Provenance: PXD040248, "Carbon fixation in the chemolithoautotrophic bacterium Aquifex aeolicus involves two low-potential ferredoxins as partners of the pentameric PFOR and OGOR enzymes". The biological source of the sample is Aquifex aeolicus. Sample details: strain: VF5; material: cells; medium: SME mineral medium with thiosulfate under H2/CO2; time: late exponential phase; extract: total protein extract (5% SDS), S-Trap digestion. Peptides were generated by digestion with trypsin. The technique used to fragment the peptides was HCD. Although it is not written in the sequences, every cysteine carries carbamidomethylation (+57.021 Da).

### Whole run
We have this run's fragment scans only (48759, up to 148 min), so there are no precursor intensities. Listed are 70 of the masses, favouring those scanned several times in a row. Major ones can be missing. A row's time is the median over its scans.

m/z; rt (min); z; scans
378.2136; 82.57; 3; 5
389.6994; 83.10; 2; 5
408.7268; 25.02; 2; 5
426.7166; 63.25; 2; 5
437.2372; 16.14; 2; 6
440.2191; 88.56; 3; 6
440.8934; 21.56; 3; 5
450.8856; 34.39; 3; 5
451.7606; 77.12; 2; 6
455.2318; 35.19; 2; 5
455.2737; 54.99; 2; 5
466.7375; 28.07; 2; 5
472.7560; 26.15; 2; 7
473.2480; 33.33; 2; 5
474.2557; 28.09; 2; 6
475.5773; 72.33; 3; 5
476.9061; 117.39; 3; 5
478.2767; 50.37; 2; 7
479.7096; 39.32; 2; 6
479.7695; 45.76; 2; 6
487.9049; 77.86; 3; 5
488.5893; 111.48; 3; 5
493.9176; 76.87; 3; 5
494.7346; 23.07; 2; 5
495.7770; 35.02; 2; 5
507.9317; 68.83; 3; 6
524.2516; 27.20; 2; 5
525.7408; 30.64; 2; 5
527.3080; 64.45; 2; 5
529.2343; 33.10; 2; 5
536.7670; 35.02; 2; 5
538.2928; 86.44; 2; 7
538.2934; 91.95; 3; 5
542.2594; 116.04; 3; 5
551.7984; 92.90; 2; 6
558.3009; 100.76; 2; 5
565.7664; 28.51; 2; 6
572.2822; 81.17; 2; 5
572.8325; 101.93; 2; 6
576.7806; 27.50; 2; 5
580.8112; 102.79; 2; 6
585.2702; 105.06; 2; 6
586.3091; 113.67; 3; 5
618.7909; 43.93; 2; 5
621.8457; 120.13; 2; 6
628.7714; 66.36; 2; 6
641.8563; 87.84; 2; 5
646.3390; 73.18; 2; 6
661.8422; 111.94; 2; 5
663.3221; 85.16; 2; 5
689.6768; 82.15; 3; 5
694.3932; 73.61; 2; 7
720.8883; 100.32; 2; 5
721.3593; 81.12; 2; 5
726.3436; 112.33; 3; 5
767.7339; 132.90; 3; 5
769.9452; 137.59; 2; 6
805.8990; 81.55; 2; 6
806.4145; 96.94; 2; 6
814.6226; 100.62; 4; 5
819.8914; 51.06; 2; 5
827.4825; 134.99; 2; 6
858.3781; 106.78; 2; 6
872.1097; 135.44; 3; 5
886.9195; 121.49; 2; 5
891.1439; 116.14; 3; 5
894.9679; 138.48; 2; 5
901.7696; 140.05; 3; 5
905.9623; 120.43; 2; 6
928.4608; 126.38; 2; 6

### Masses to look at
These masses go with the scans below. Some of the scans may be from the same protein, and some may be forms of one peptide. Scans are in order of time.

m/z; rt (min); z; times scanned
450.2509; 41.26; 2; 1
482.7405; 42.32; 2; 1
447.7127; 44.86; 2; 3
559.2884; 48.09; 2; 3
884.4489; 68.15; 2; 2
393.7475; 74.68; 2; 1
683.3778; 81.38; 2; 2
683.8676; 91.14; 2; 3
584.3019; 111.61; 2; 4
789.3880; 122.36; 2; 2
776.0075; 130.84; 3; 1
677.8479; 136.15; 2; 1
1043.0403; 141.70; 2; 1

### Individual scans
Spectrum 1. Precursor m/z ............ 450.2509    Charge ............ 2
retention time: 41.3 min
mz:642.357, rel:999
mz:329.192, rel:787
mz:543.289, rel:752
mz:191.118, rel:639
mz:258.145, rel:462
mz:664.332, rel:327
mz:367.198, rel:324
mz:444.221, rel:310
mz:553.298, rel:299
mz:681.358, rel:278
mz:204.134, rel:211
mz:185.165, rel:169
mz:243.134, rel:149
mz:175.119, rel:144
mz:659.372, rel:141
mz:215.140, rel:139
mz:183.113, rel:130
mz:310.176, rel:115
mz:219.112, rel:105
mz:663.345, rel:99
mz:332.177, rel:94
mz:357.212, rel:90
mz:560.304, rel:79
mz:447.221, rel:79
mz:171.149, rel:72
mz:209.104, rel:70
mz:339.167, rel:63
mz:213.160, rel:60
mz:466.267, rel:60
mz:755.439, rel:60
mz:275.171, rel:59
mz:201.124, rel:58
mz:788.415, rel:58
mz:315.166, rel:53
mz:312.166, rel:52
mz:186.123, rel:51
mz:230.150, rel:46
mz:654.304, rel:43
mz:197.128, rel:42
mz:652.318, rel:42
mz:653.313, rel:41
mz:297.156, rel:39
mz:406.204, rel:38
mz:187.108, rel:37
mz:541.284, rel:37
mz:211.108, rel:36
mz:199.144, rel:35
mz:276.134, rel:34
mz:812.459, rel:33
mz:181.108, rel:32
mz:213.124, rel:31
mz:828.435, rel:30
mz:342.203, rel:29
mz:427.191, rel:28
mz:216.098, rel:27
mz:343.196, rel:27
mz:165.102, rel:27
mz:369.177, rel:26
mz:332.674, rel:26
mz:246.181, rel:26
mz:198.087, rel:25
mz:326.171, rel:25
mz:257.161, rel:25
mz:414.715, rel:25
Proposed sequence: SGIVVDGPR - near certain, 99%
Fragment assignments:
  175.119 y(1)
  329.192 y(3)
  444.221 y(4)
  543.289 y(5)
  642.357 y(6)
  755.439 y(7)
  812.459 y(8)
  258.145 b(3)
  357.212 b(4)
  312.166 y(3)-NH3
  427.191 y(4)-NH3
  553.298 b(6)-H2O
  230.150 a(3)
  171.149 int(VV-CO)
  185.165 int(IV-CO)
  199.144 int(VV)
  213.160 int(IV)
  369.177 int(VDGP)

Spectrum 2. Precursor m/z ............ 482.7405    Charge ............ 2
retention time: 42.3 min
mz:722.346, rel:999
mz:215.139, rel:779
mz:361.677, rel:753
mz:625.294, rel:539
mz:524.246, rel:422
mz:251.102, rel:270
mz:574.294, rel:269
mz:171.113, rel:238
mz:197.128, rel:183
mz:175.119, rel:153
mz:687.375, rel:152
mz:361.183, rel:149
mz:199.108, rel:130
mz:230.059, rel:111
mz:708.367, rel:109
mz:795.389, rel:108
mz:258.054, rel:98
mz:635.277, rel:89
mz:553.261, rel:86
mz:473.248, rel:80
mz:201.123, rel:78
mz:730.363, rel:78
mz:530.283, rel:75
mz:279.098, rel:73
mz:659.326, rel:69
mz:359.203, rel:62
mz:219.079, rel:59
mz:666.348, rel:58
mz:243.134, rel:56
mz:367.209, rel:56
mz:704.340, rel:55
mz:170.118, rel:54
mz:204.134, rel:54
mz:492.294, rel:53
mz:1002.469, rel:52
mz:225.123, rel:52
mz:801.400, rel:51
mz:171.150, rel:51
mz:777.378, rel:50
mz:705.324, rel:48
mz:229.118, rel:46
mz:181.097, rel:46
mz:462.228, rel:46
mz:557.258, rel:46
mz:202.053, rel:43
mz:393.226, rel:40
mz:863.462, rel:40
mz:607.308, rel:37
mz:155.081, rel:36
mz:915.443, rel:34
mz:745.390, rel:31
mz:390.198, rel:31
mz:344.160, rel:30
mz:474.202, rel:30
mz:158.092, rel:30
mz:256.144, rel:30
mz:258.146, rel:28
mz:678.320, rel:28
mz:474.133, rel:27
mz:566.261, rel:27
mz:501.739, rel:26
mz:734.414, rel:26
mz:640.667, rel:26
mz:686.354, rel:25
Proposed sequence: EIPTYGER - near certain, 99%
Fragment assignments:
  175.119 y(1)
  361.183 y(3)
  524.246 y(4)
  625.294 y(5)
  722.346 y(6)
  361.677 y(6) 2+
  243.134 b(2)
  158.092 y(1)-NH3
  344.160 y(3)-NH3
  704.340 y(6)-H2O
  705.324 y(6)-NH3
  225.123 b(2)-H2O
  215.139 a(2)
  181.097 int(PT-H2O)
  199.108 int(PT)
Another precursor seems to contribute: AVEIYGEGK, 2+, precursor 483.25. Ions: b(2) 171.113, y(2) 204.134, y(4) 390.198, y(5) 553.261, y(6) 666.348, y(7) 795.389

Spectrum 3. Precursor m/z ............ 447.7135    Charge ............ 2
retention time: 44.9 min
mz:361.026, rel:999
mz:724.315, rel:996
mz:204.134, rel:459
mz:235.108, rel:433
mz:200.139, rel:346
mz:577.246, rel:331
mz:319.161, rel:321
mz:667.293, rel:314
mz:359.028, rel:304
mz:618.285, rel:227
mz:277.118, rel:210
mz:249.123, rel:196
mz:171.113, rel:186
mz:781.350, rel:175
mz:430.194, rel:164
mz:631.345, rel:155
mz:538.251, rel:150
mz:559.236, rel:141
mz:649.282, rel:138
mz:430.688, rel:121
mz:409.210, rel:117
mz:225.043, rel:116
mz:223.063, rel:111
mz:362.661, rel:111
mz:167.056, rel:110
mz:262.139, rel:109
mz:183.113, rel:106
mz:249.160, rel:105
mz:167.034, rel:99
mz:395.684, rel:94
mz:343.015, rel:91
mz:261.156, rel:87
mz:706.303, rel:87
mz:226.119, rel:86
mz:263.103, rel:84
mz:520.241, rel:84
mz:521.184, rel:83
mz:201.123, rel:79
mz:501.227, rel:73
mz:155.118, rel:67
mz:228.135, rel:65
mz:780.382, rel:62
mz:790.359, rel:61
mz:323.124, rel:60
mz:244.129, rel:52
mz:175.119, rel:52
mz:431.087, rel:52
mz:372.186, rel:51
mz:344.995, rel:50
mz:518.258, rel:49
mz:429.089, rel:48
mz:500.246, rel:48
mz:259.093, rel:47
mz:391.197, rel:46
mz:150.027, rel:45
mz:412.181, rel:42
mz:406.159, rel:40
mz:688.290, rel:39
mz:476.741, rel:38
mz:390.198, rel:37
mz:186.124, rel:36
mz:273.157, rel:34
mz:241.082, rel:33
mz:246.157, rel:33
Proposed sequence: NLYEELN - likely, 70%
Fragment assignments:
  667.293 y(5)
  780.382 y(6)
  228.135 b(2)
  391.197 b(3)
  520.241 b(4)
  649.282 b(5)
  200.139 a(2)

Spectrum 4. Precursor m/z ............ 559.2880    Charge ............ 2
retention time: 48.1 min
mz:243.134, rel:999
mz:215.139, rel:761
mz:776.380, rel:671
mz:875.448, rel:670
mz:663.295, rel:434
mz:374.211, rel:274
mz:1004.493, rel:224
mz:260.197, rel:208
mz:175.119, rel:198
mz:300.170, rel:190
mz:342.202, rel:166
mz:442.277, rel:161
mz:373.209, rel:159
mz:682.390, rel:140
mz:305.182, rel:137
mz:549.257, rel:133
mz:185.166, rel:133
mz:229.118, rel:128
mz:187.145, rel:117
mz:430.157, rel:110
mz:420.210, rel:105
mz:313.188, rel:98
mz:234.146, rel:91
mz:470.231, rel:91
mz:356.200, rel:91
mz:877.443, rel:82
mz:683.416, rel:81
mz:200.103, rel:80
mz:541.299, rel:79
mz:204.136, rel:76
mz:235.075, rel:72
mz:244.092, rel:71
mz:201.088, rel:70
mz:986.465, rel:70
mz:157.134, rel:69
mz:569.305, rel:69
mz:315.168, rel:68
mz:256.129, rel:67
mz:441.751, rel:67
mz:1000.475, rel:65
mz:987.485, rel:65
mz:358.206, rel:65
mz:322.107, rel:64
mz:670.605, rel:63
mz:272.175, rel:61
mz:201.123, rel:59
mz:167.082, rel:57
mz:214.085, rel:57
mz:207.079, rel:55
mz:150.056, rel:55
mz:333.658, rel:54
Proposed sequence: LEVINEDASK - near certain, 99%
Fragment assignments:
  234.146 y(2)
  305.182 y(3)
  420.210 y(4)
  549.257 y(5)
  663.295 y(6)
  776.380 y(7)
  875.448 y(8)
  1004.493 y(9)
  243.134 b(2)
  342.202 b(3)
  215.139 a(2)
  201.123 int(EV-CO)
  229.118 int(EV)
  244.092 int(NE)
  430.157 int(NEDA)

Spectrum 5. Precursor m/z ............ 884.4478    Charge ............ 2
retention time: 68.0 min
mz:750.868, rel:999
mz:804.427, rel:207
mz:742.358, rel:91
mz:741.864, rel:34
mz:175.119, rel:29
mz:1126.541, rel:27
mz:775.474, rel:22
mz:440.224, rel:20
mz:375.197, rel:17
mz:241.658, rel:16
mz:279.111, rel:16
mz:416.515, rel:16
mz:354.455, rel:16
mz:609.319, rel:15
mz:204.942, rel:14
Proposed sequence: unassigned

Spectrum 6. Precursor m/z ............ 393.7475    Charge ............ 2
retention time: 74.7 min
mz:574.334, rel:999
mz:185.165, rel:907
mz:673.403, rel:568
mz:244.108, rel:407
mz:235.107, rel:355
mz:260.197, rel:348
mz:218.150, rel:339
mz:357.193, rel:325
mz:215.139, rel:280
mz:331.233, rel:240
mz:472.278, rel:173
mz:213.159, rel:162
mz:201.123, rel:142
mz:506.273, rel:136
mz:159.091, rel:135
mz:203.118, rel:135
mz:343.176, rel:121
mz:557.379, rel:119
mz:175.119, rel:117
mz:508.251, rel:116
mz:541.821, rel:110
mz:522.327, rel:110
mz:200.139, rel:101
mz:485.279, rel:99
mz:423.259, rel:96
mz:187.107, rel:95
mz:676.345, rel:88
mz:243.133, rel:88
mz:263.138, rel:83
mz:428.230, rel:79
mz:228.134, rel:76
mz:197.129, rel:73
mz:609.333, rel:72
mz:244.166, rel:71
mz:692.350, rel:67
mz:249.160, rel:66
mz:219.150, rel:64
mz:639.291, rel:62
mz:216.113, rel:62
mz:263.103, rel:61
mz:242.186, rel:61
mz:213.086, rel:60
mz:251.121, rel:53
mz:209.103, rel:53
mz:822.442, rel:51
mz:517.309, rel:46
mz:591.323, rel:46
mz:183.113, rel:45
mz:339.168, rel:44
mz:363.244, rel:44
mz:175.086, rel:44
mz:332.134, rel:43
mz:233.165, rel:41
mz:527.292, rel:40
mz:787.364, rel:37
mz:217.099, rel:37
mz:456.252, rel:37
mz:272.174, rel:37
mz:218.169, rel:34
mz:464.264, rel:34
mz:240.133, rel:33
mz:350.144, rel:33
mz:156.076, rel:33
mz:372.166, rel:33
Proposed sequence: IVGWLAK - near certain, 99%
Fragment assignments:
  218.150 y(2)
  331.233 y(3)
  517.309 y(4)
  574.334 y(5)
  673.403 y(6)
  213.159 b(2)
  200.139 y(2)-H2O
  201.123 y(2)-NH3
  185.165 a(2)
  242.186 a(3)
  216.113 int(GW-CO)
  244.108 int(GW)
  343.176 int(VGW)
  357.193 int(GWL)
  428.230 int(GWLA)
  159.091 Imm-W
  219.150 y(2) isotope

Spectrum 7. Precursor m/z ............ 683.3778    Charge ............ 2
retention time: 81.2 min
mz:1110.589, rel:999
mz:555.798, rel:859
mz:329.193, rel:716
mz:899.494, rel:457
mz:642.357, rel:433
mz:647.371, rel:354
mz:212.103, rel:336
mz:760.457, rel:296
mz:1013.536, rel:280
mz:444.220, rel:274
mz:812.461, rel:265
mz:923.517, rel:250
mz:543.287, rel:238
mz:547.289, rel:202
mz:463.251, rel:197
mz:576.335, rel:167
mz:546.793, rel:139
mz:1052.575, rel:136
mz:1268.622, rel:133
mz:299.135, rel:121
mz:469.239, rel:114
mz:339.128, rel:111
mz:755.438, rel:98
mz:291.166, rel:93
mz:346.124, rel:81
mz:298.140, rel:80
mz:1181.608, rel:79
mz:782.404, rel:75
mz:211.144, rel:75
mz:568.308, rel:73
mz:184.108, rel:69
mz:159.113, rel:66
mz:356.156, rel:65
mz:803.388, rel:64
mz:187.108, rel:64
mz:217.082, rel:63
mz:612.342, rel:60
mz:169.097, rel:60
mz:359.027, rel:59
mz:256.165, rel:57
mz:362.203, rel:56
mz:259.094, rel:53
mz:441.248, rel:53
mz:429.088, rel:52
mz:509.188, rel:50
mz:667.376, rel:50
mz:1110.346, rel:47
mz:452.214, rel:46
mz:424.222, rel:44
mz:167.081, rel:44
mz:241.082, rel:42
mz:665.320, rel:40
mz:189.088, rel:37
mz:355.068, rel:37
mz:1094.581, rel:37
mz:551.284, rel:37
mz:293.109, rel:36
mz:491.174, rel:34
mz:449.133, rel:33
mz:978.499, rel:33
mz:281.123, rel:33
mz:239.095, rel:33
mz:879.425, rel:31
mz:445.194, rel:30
Compared with scan 1, the neutral mass is about 466.25 Da heavier. The peaks in common include that scan's y(3), y(4), y(5), y(6), y(7) and y(8).
Proposed sequence: AAIPNSGIVVDGPR - near certain, 99%
Fragment assignments:
  329.193 y(3)
  444.220 y(4)
  543.287 y(5)
  642.357 y(6)
  755.438 y(7)
  812.461 y(8)
  899.494 y(9)
  1013.536 y(10)
  1110.589 y(11)
  555.798 y(11) 2+
  612.342 y(12) 2+
  256.165 b(3)
  1094.581 b(12)
  441.248 y(9)-H2O 2+
  546.793 y(11)-H2O 2+
  547.289 y(11)-NH3 2+
  184.108 int(PN-CO)
  211.144 int(IP)
  212.103 int(PN)
  281.123 int(PNS-H2O)
  299.135 int(PNS)
  356.156 int(PNSG)
  469.239 int(PNSGI)
  568.308 int(PNSGIV)

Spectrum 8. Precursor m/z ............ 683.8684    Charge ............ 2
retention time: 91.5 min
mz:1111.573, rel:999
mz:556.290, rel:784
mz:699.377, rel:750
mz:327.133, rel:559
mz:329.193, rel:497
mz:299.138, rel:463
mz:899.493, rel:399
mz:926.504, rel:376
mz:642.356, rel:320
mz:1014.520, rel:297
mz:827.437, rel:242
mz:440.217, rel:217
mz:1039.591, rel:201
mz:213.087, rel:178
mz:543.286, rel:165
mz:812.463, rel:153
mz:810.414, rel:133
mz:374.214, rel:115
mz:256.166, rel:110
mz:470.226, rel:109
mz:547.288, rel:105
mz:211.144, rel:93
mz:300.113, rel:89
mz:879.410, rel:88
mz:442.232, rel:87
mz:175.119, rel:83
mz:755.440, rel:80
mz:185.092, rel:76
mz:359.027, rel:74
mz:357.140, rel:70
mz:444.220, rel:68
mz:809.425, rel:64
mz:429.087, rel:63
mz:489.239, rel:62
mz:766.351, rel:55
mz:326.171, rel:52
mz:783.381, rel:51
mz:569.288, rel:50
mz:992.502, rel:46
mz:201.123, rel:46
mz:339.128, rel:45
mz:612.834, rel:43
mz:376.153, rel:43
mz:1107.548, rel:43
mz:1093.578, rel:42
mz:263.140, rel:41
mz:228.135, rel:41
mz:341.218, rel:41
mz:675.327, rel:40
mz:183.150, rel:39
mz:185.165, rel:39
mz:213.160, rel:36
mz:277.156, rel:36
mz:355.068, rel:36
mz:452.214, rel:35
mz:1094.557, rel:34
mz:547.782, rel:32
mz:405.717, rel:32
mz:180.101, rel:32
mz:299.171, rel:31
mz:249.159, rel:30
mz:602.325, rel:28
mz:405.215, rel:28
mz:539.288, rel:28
Compared with scan 7, this peptide measures about 0.98 Da heavier. Shared peaks include that scan's b(3), y(3), y(4), y(5), y(6), y(7), y(8) and y(9). Moved by the same mass, divided by the ion's charge: that scan's y(10) to 1014.520, y(11) to 1111.573, y(11) 2+ to 556.290, y(12) 2+ to 612.834.
Proposed sequence: AAIPN(deam)SGIVVDGPR - near certain, 99%
Fragment assignments:
  175.119 y(1)
  329.193 y(3)
  444.220 y(4)
  543.286 y(5)
  642.356 y(6)
  755.440 y(7)
  812.463 y(8)
  899.493 y(9)
  1014.520 y(10)
  1111.573 y(11)
  556.290 y(11) 2+
  612.834 y(12) 2+
  256.166 b(3)
  547.288 y(11)-H2O 2+
  547.782 y(11)-NH3 2+
  183.150 int(IP-CO)
  185.092 int(PN(deam)-CO)
  185.165 int(IV-CO)
  211.144 int(IP)
  213.087 int(PN(deam))
  213.160 int(IV)
  326.171 int(IPN(deam))
  357.140 int(PN(deam)SG)
  470.226 int(PN(deam)SGI)

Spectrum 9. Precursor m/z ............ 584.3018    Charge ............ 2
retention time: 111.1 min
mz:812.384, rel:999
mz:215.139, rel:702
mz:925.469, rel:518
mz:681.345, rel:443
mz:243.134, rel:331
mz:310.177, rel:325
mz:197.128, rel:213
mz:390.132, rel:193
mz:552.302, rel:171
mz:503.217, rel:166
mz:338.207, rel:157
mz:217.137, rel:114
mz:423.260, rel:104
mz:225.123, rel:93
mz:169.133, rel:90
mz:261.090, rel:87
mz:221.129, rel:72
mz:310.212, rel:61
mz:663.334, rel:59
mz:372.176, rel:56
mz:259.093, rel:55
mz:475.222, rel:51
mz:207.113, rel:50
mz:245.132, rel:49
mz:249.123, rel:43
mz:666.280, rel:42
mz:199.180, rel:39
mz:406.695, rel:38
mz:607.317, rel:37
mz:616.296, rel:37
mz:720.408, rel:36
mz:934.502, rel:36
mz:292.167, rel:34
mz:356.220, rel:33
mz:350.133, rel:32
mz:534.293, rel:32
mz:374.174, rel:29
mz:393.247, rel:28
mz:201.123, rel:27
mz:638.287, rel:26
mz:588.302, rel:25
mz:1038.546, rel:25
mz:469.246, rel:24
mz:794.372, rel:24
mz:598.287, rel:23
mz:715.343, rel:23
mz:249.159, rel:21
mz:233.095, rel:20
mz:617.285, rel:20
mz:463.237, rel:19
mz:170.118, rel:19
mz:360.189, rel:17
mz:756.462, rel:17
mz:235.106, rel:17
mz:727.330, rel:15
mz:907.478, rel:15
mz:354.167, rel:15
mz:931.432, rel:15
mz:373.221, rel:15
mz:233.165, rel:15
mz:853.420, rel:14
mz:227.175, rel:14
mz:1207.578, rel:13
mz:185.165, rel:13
Proposed sequence: ELIMEEIYK - near certain, 99%
Fragment assignments:
  310.177 y(2)
  423.260 y(3)
  552.302 y(4)
  681.345 y(5)
  812.384 y(6)
  406.695 y(6) 2+
  925.469 y(7)
  463.237 y(7) 2+
  1038.546 y(8)
  243.134 b(2)
  356.220 b(3)
  616.296 b(5)
  292.167 y(2)-H2O
  534.293 y(4)-H2O
  663.334 y(5)-H2O
  794.372 y(6)-H2O
  225.123 b(2)-H2O
  338.207 b(3)-H2O
  469.246 b(4)-H2O
  598.287 b(5)-H2O
  727.330 b(6)-H2O
  215.139 a(2)
  588.302 a(5)
  199.180 int(LI-CO)
  217.137 int(IM-CO)
  227.175 int(LI)
  233.095 int(ME-CO)
  245.132 int(IM)
  259.093 int(EE)
  261.090 int(ME)
  354.167 int(EEI-H2O)
  372.176 int(EEI)
  374.174 int(IME)
  390.132 int(MEE)
  503.217 int(IMEE)

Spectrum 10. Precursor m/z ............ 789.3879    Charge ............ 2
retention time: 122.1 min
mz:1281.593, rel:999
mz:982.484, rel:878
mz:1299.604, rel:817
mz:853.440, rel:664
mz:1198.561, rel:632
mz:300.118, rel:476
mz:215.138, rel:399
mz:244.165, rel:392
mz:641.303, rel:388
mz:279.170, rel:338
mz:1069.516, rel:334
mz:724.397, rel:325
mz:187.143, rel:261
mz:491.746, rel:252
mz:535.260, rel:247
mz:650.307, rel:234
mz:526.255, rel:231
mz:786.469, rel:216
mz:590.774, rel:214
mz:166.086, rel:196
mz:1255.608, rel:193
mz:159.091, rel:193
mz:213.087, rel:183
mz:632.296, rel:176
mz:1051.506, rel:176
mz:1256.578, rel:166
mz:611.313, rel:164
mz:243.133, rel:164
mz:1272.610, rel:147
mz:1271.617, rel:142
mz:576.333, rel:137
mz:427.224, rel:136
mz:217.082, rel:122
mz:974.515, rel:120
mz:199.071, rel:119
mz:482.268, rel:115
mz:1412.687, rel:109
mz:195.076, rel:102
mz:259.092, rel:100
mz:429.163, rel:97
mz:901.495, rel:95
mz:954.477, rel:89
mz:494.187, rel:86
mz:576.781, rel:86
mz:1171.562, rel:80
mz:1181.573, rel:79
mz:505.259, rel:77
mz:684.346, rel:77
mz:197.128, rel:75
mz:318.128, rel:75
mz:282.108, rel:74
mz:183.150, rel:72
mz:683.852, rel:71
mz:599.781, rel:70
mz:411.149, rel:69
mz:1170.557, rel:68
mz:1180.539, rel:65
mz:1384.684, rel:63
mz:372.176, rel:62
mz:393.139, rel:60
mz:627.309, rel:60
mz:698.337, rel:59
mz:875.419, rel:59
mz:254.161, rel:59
Proposed sequence: RPVEELEESETLF - near certain, 99%
Fragment assignments:
  166.086 y(1)
  279.170 y(2)
  254.161 b(2)
  482.268 b(4)
  611.313 b(5)
  724.397 b(6)
  853.440 b(7)
  427.224 b(7) 2+
  982.484 b(8)
  491.746 b(8) 2+
  1069.516 b(9)
  535.260 b(9) 2+
  1198.561 b(10)
  599.781 b(10) 2+
  1299.604 b(11)
  650.307 b(11) 2+
  1412.687 b(12)
  1051.506 b(9)-H2O
  526.255 b(9)-H2O 2+
  1180.539 b(10)-H2O
  590.774 b(10)-H2O 2+
  1281.593 b(11)-H2O
  641.303 b(11)-H2O 2+
  698.337 b(12)-NH3 2+
  1170.557 a(10)
  1271.617 a(11)
  187.143 int(TL-CO)
  197.128 int(PV)
  199.071 int(ES-H2O)
  215.138 int(TL)
  217.082 int(ES)
  243.133 int(EL)
  259.092 int(EE)
  300.118 int(SET-H2O)
  318.128 int(SET)
  372.176 int(EEL)
  1171.562 a(10) isotope
  1272.610 a(11) isotope

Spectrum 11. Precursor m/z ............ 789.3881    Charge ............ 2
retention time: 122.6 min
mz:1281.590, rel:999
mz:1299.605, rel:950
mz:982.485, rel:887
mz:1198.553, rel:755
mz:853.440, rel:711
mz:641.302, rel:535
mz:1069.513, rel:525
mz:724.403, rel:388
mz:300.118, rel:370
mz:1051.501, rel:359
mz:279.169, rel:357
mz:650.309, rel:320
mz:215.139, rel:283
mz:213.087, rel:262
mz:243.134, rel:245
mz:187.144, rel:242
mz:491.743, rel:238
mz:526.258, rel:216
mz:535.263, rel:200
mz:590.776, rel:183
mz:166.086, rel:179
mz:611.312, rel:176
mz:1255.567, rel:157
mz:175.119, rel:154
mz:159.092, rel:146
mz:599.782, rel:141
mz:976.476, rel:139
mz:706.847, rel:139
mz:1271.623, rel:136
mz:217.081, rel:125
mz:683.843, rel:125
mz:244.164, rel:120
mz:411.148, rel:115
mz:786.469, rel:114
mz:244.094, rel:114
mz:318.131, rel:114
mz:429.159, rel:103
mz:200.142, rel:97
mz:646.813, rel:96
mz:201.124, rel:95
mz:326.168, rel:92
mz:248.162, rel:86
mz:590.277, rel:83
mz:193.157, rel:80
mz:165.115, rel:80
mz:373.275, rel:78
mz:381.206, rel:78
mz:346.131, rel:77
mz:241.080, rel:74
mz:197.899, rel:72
The same precursor as scan 10 and at about the same time. Shared peaks include that scan's b(9), b(9) 2+, b(10), b(10) 2+, b(11), b(11) 2+, y(1) and y(2).
Proposed sequence: RPVEELEESETLF - near certain, 99%
Fragment assignments:
  166.086 y(1)
  279.169 y(2)
  611.312 b(5)
  724.403 b(6)
  853.440 b(7)
  982.485 b(8)
  491.743 b(8) 2+
  1069.513 b(9)
  535.263 b(9) 2+
  1198.553 b(10)
  599.782 b(10) 2+
  1299.605 b(11)
  650.309 b(11) 2+
  706.847 b(12) 2+
  1051.501 b(9)-H2O
  526.258 b(9)-H2O 2+
  590.776 b(10)-H2O 2+
  1281.590 b(11)-H2O
  641.302 b(11)-H2O 2+
  187.144 int(TL-CO)
  215.139 int(TL)
  217.081 int(ES)
  243.134 int(EL)
  300.118 int(SET-H2O)
  318.131 int(SET)
  326.168 int(PVE)

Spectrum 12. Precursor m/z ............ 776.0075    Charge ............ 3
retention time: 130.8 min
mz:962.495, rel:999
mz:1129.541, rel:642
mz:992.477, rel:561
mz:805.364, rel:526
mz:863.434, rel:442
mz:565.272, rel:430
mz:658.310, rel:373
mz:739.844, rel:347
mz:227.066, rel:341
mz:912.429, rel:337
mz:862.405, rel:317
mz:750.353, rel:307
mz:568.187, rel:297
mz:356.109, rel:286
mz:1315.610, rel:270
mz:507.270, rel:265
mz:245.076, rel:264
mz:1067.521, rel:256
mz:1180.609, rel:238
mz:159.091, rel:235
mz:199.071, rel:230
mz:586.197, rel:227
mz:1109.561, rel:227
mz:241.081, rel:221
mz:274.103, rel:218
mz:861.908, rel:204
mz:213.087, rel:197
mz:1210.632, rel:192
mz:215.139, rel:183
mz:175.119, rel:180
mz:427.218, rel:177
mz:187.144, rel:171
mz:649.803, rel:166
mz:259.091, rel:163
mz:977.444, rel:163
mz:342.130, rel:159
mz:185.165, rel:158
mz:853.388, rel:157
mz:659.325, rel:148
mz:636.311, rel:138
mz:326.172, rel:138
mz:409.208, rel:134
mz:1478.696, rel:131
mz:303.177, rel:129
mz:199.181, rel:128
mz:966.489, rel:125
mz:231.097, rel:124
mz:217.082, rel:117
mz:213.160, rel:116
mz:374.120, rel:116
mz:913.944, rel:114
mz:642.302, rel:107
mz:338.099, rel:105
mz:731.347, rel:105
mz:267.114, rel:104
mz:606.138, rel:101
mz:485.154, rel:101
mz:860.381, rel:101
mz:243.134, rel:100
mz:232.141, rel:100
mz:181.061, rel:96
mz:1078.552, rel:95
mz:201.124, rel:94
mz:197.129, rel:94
Proposed sequence: EDEETIMYWHELNEGFAGR - near certain, 99%
Fragment assignments:
  175.119 y(1)
  232.141 y(2)
  303.177 y(3)
  507.270 y(5)
  636.311 y(6)
  750.353 y(7)
  863.434 y(8)
  992.477 y(9)
  1129.541 y(10)
  565.272 y(10) 2+
  1315.610 y(11)
  658.310 y(11) 2+
  1478.696 y(12)
  739.844 y(12) 2+
  805.364 y(13) 2+
  861.908 y(14) 2+
  912.429 y(15) 2+
  245.076 b(2)
  374.120 b(3)
  649.803 y(11)-NH3 2+
  853.388 y(14)-NH3 2+
  227.066 b(2)-H2O
  356.109 b(3)-H2O
  485.154 b(4)-H2O
  586.197 b(5)-H2O
  217.082 a(2)
  187.144 int(TI-CO)
  197.129 int(TI-H2O)
  213.087 int(ET-H2O)
  215.139 int(TI)
  231.097 int(ET)
  241.081 int(EE-H2O)
  243.134 int(EL)
  259.091 int(EE)
  159.091 Imm-W
  862.405 y(14) 2+ isotope

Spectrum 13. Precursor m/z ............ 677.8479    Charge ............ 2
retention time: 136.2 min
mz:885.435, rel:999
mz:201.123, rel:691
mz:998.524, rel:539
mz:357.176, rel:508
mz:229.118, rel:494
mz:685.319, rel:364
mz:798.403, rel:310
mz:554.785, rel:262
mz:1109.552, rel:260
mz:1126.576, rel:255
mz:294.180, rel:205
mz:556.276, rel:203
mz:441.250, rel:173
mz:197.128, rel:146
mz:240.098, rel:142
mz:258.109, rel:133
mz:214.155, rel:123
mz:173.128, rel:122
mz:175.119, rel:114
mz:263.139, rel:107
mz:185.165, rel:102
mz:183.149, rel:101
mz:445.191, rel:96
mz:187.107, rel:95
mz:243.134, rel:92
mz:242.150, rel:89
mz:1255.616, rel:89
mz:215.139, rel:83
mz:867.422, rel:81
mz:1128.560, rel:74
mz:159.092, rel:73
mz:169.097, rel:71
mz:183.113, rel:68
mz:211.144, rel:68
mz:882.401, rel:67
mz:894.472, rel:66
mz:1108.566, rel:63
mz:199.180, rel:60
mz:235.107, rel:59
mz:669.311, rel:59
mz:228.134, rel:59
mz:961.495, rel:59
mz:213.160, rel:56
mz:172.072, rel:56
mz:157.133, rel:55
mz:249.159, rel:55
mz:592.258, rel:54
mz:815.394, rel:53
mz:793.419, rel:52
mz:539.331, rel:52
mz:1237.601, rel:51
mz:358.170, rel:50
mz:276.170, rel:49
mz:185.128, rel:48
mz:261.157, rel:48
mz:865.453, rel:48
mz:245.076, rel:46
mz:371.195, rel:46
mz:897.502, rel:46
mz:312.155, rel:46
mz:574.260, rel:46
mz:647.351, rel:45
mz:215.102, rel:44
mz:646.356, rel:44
Proposed sequence: VEQLSLEDFFK - near certain, 99%
Fragment assignments:
  294.180 y(2)
  441.250 y(3)
  556.276 y(4)
  685.319 y(5)
  798.403 y(6)
  885.435 y(7)
  998.524 y(8)
  1126.576 y(9)
  1255.616 y(10)
  229.118 b(2)
  357.176 b(3)
  276.170 y(2)-H2O
  867.422 y(7)-H2O
  1108.566 y(9)-H2O
  1109.552 y(9)-NH3
  554.785 y(9)-H2O 2+
  1237.601 y(10)-H2O
  201.123 a(2)
  214.155 int(QL-CO)
  215.139 int(LE-CO)
  240.098 int(EQ-H2O)
  242.150 int(QL)
  243.134 int(LE)
  245.076 int(ED)
  258.109 int(EQ)
  371.195 int(EQL)
  445.191 int(SLED)

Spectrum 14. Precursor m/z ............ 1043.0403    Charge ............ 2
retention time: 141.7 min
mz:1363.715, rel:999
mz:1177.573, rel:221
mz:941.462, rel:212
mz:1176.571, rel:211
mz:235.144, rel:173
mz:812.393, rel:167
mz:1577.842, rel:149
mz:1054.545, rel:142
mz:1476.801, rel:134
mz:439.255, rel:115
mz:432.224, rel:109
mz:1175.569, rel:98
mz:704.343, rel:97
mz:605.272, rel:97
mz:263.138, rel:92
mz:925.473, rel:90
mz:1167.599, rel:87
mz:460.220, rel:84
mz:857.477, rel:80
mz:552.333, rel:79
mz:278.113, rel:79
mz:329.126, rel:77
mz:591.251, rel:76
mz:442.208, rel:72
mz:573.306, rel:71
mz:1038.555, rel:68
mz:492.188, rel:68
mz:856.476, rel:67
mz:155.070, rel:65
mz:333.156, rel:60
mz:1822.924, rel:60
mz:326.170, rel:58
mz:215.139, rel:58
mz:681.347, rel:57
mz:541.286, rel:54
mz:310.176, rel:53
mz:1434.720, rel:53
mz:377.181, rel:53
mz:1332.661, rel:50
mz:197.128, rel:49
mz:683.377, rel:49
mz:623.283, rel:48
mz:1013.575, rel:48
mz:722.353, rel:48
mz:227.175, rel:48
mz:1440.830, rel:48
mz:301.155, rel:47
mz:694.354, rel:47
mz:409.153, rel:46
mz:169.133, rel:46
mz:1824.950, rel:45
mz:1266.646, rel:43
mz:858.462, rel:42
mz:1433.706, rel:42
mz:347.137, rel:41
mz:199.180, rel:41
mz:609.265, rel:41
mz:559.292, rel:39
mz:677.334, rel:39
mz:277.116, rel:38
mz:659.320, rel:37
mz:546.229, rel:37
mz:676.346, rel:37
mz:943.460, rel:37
Compared with scan 9, the neutral mass is about 917.48 Da heavier. Recurring here: that scan's y(2), y(5), y(6), y(7) and y(8).
Proposed sequence: VYGGMTLPVELIMEEIYK - near certain, 99%
Fragment assignments:
  310.176 y(2)
  681.347 y(5)
  812.393 y(6)
  925.473 y(7)
  1038.555 y(8)
  1167.599 y(9)
  1266.646 y(10)
  1363.715 y(11)
  1476.801 y(12)
  1577.842 y(13)
  1822.924 y(16)
  263.138 b(2)
  377.181 b(4)
  609.265 b(6)
  722.353 b(7)
  591.251 b(6)-H2O
  704.343 b(7)-H2O
  235.144 a(2)
  694.354 a(7)
  169.133 int(PV-CO)
  197.128 int(PV)
  199.180 int(LI-CO)
  215.139 int(TL)
  227.175 int(LI)
  278.113 int(YGG)
  326.170 int(PVE)
  347.137 int(GGMT)
  409.153 int(YGGM)
  439.255 int(LPVE)
  683.377 int(PVELIM)

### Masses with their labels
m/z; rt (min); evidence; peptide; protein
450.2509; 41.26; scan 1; SGIVVDGPR; forA2
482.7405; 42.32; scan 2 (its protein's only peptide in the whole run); EIPTYGER; recR (rests on one peptide)
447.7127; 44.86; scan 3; NLYEELN (uncertain); DUF2203 family protein (O67666), if the peptide is right
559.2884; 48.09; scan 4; LEVINEDASK; rsmA
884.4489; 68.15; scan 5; unlabelled; -
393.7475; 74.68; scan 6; IVGWLAK; forA2
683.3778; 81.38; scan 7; AAIPNSGIVVDGPR; forA2
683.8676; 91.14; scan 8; AAIPN(deam)SGIVVDGPR; forA2
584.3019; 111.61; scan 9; ELIMEEIYK; forA2
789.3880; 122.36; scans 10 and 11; RPVEELEESETLF; DUF2203 family protein (O67666)
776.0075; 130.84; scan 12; EDEETIMYWHELNEGFAGR; DUF2203 family protein (O67666)
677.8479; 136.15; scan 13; VEQLSLEDFFK; rsmA
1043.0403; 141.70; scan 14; VYGGMTLPVELIMEEIYK; forA2

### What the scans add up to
- Scans 1, 6, 7, 8, 9 and 14: 5 peptides of Ferredoxin oxidoreductase alpha subunit (forA2, O67229). These scans cover residues 336-342 and 346-377 of its 389 residues.
- Scans 4 and 13: 2 peptides of Ribosomal RNA small subunit methyltransferase A (rsmA, O67680). These scans cover residues 77-86 and 228-238 of its 248 residues.
- Scans 10, 11 and 12: 2 peptides of DUF2203 family protein (aq_1797, O67666). These scans cover residues 99-130 of its 130 residues. Scan 3 may belong here too.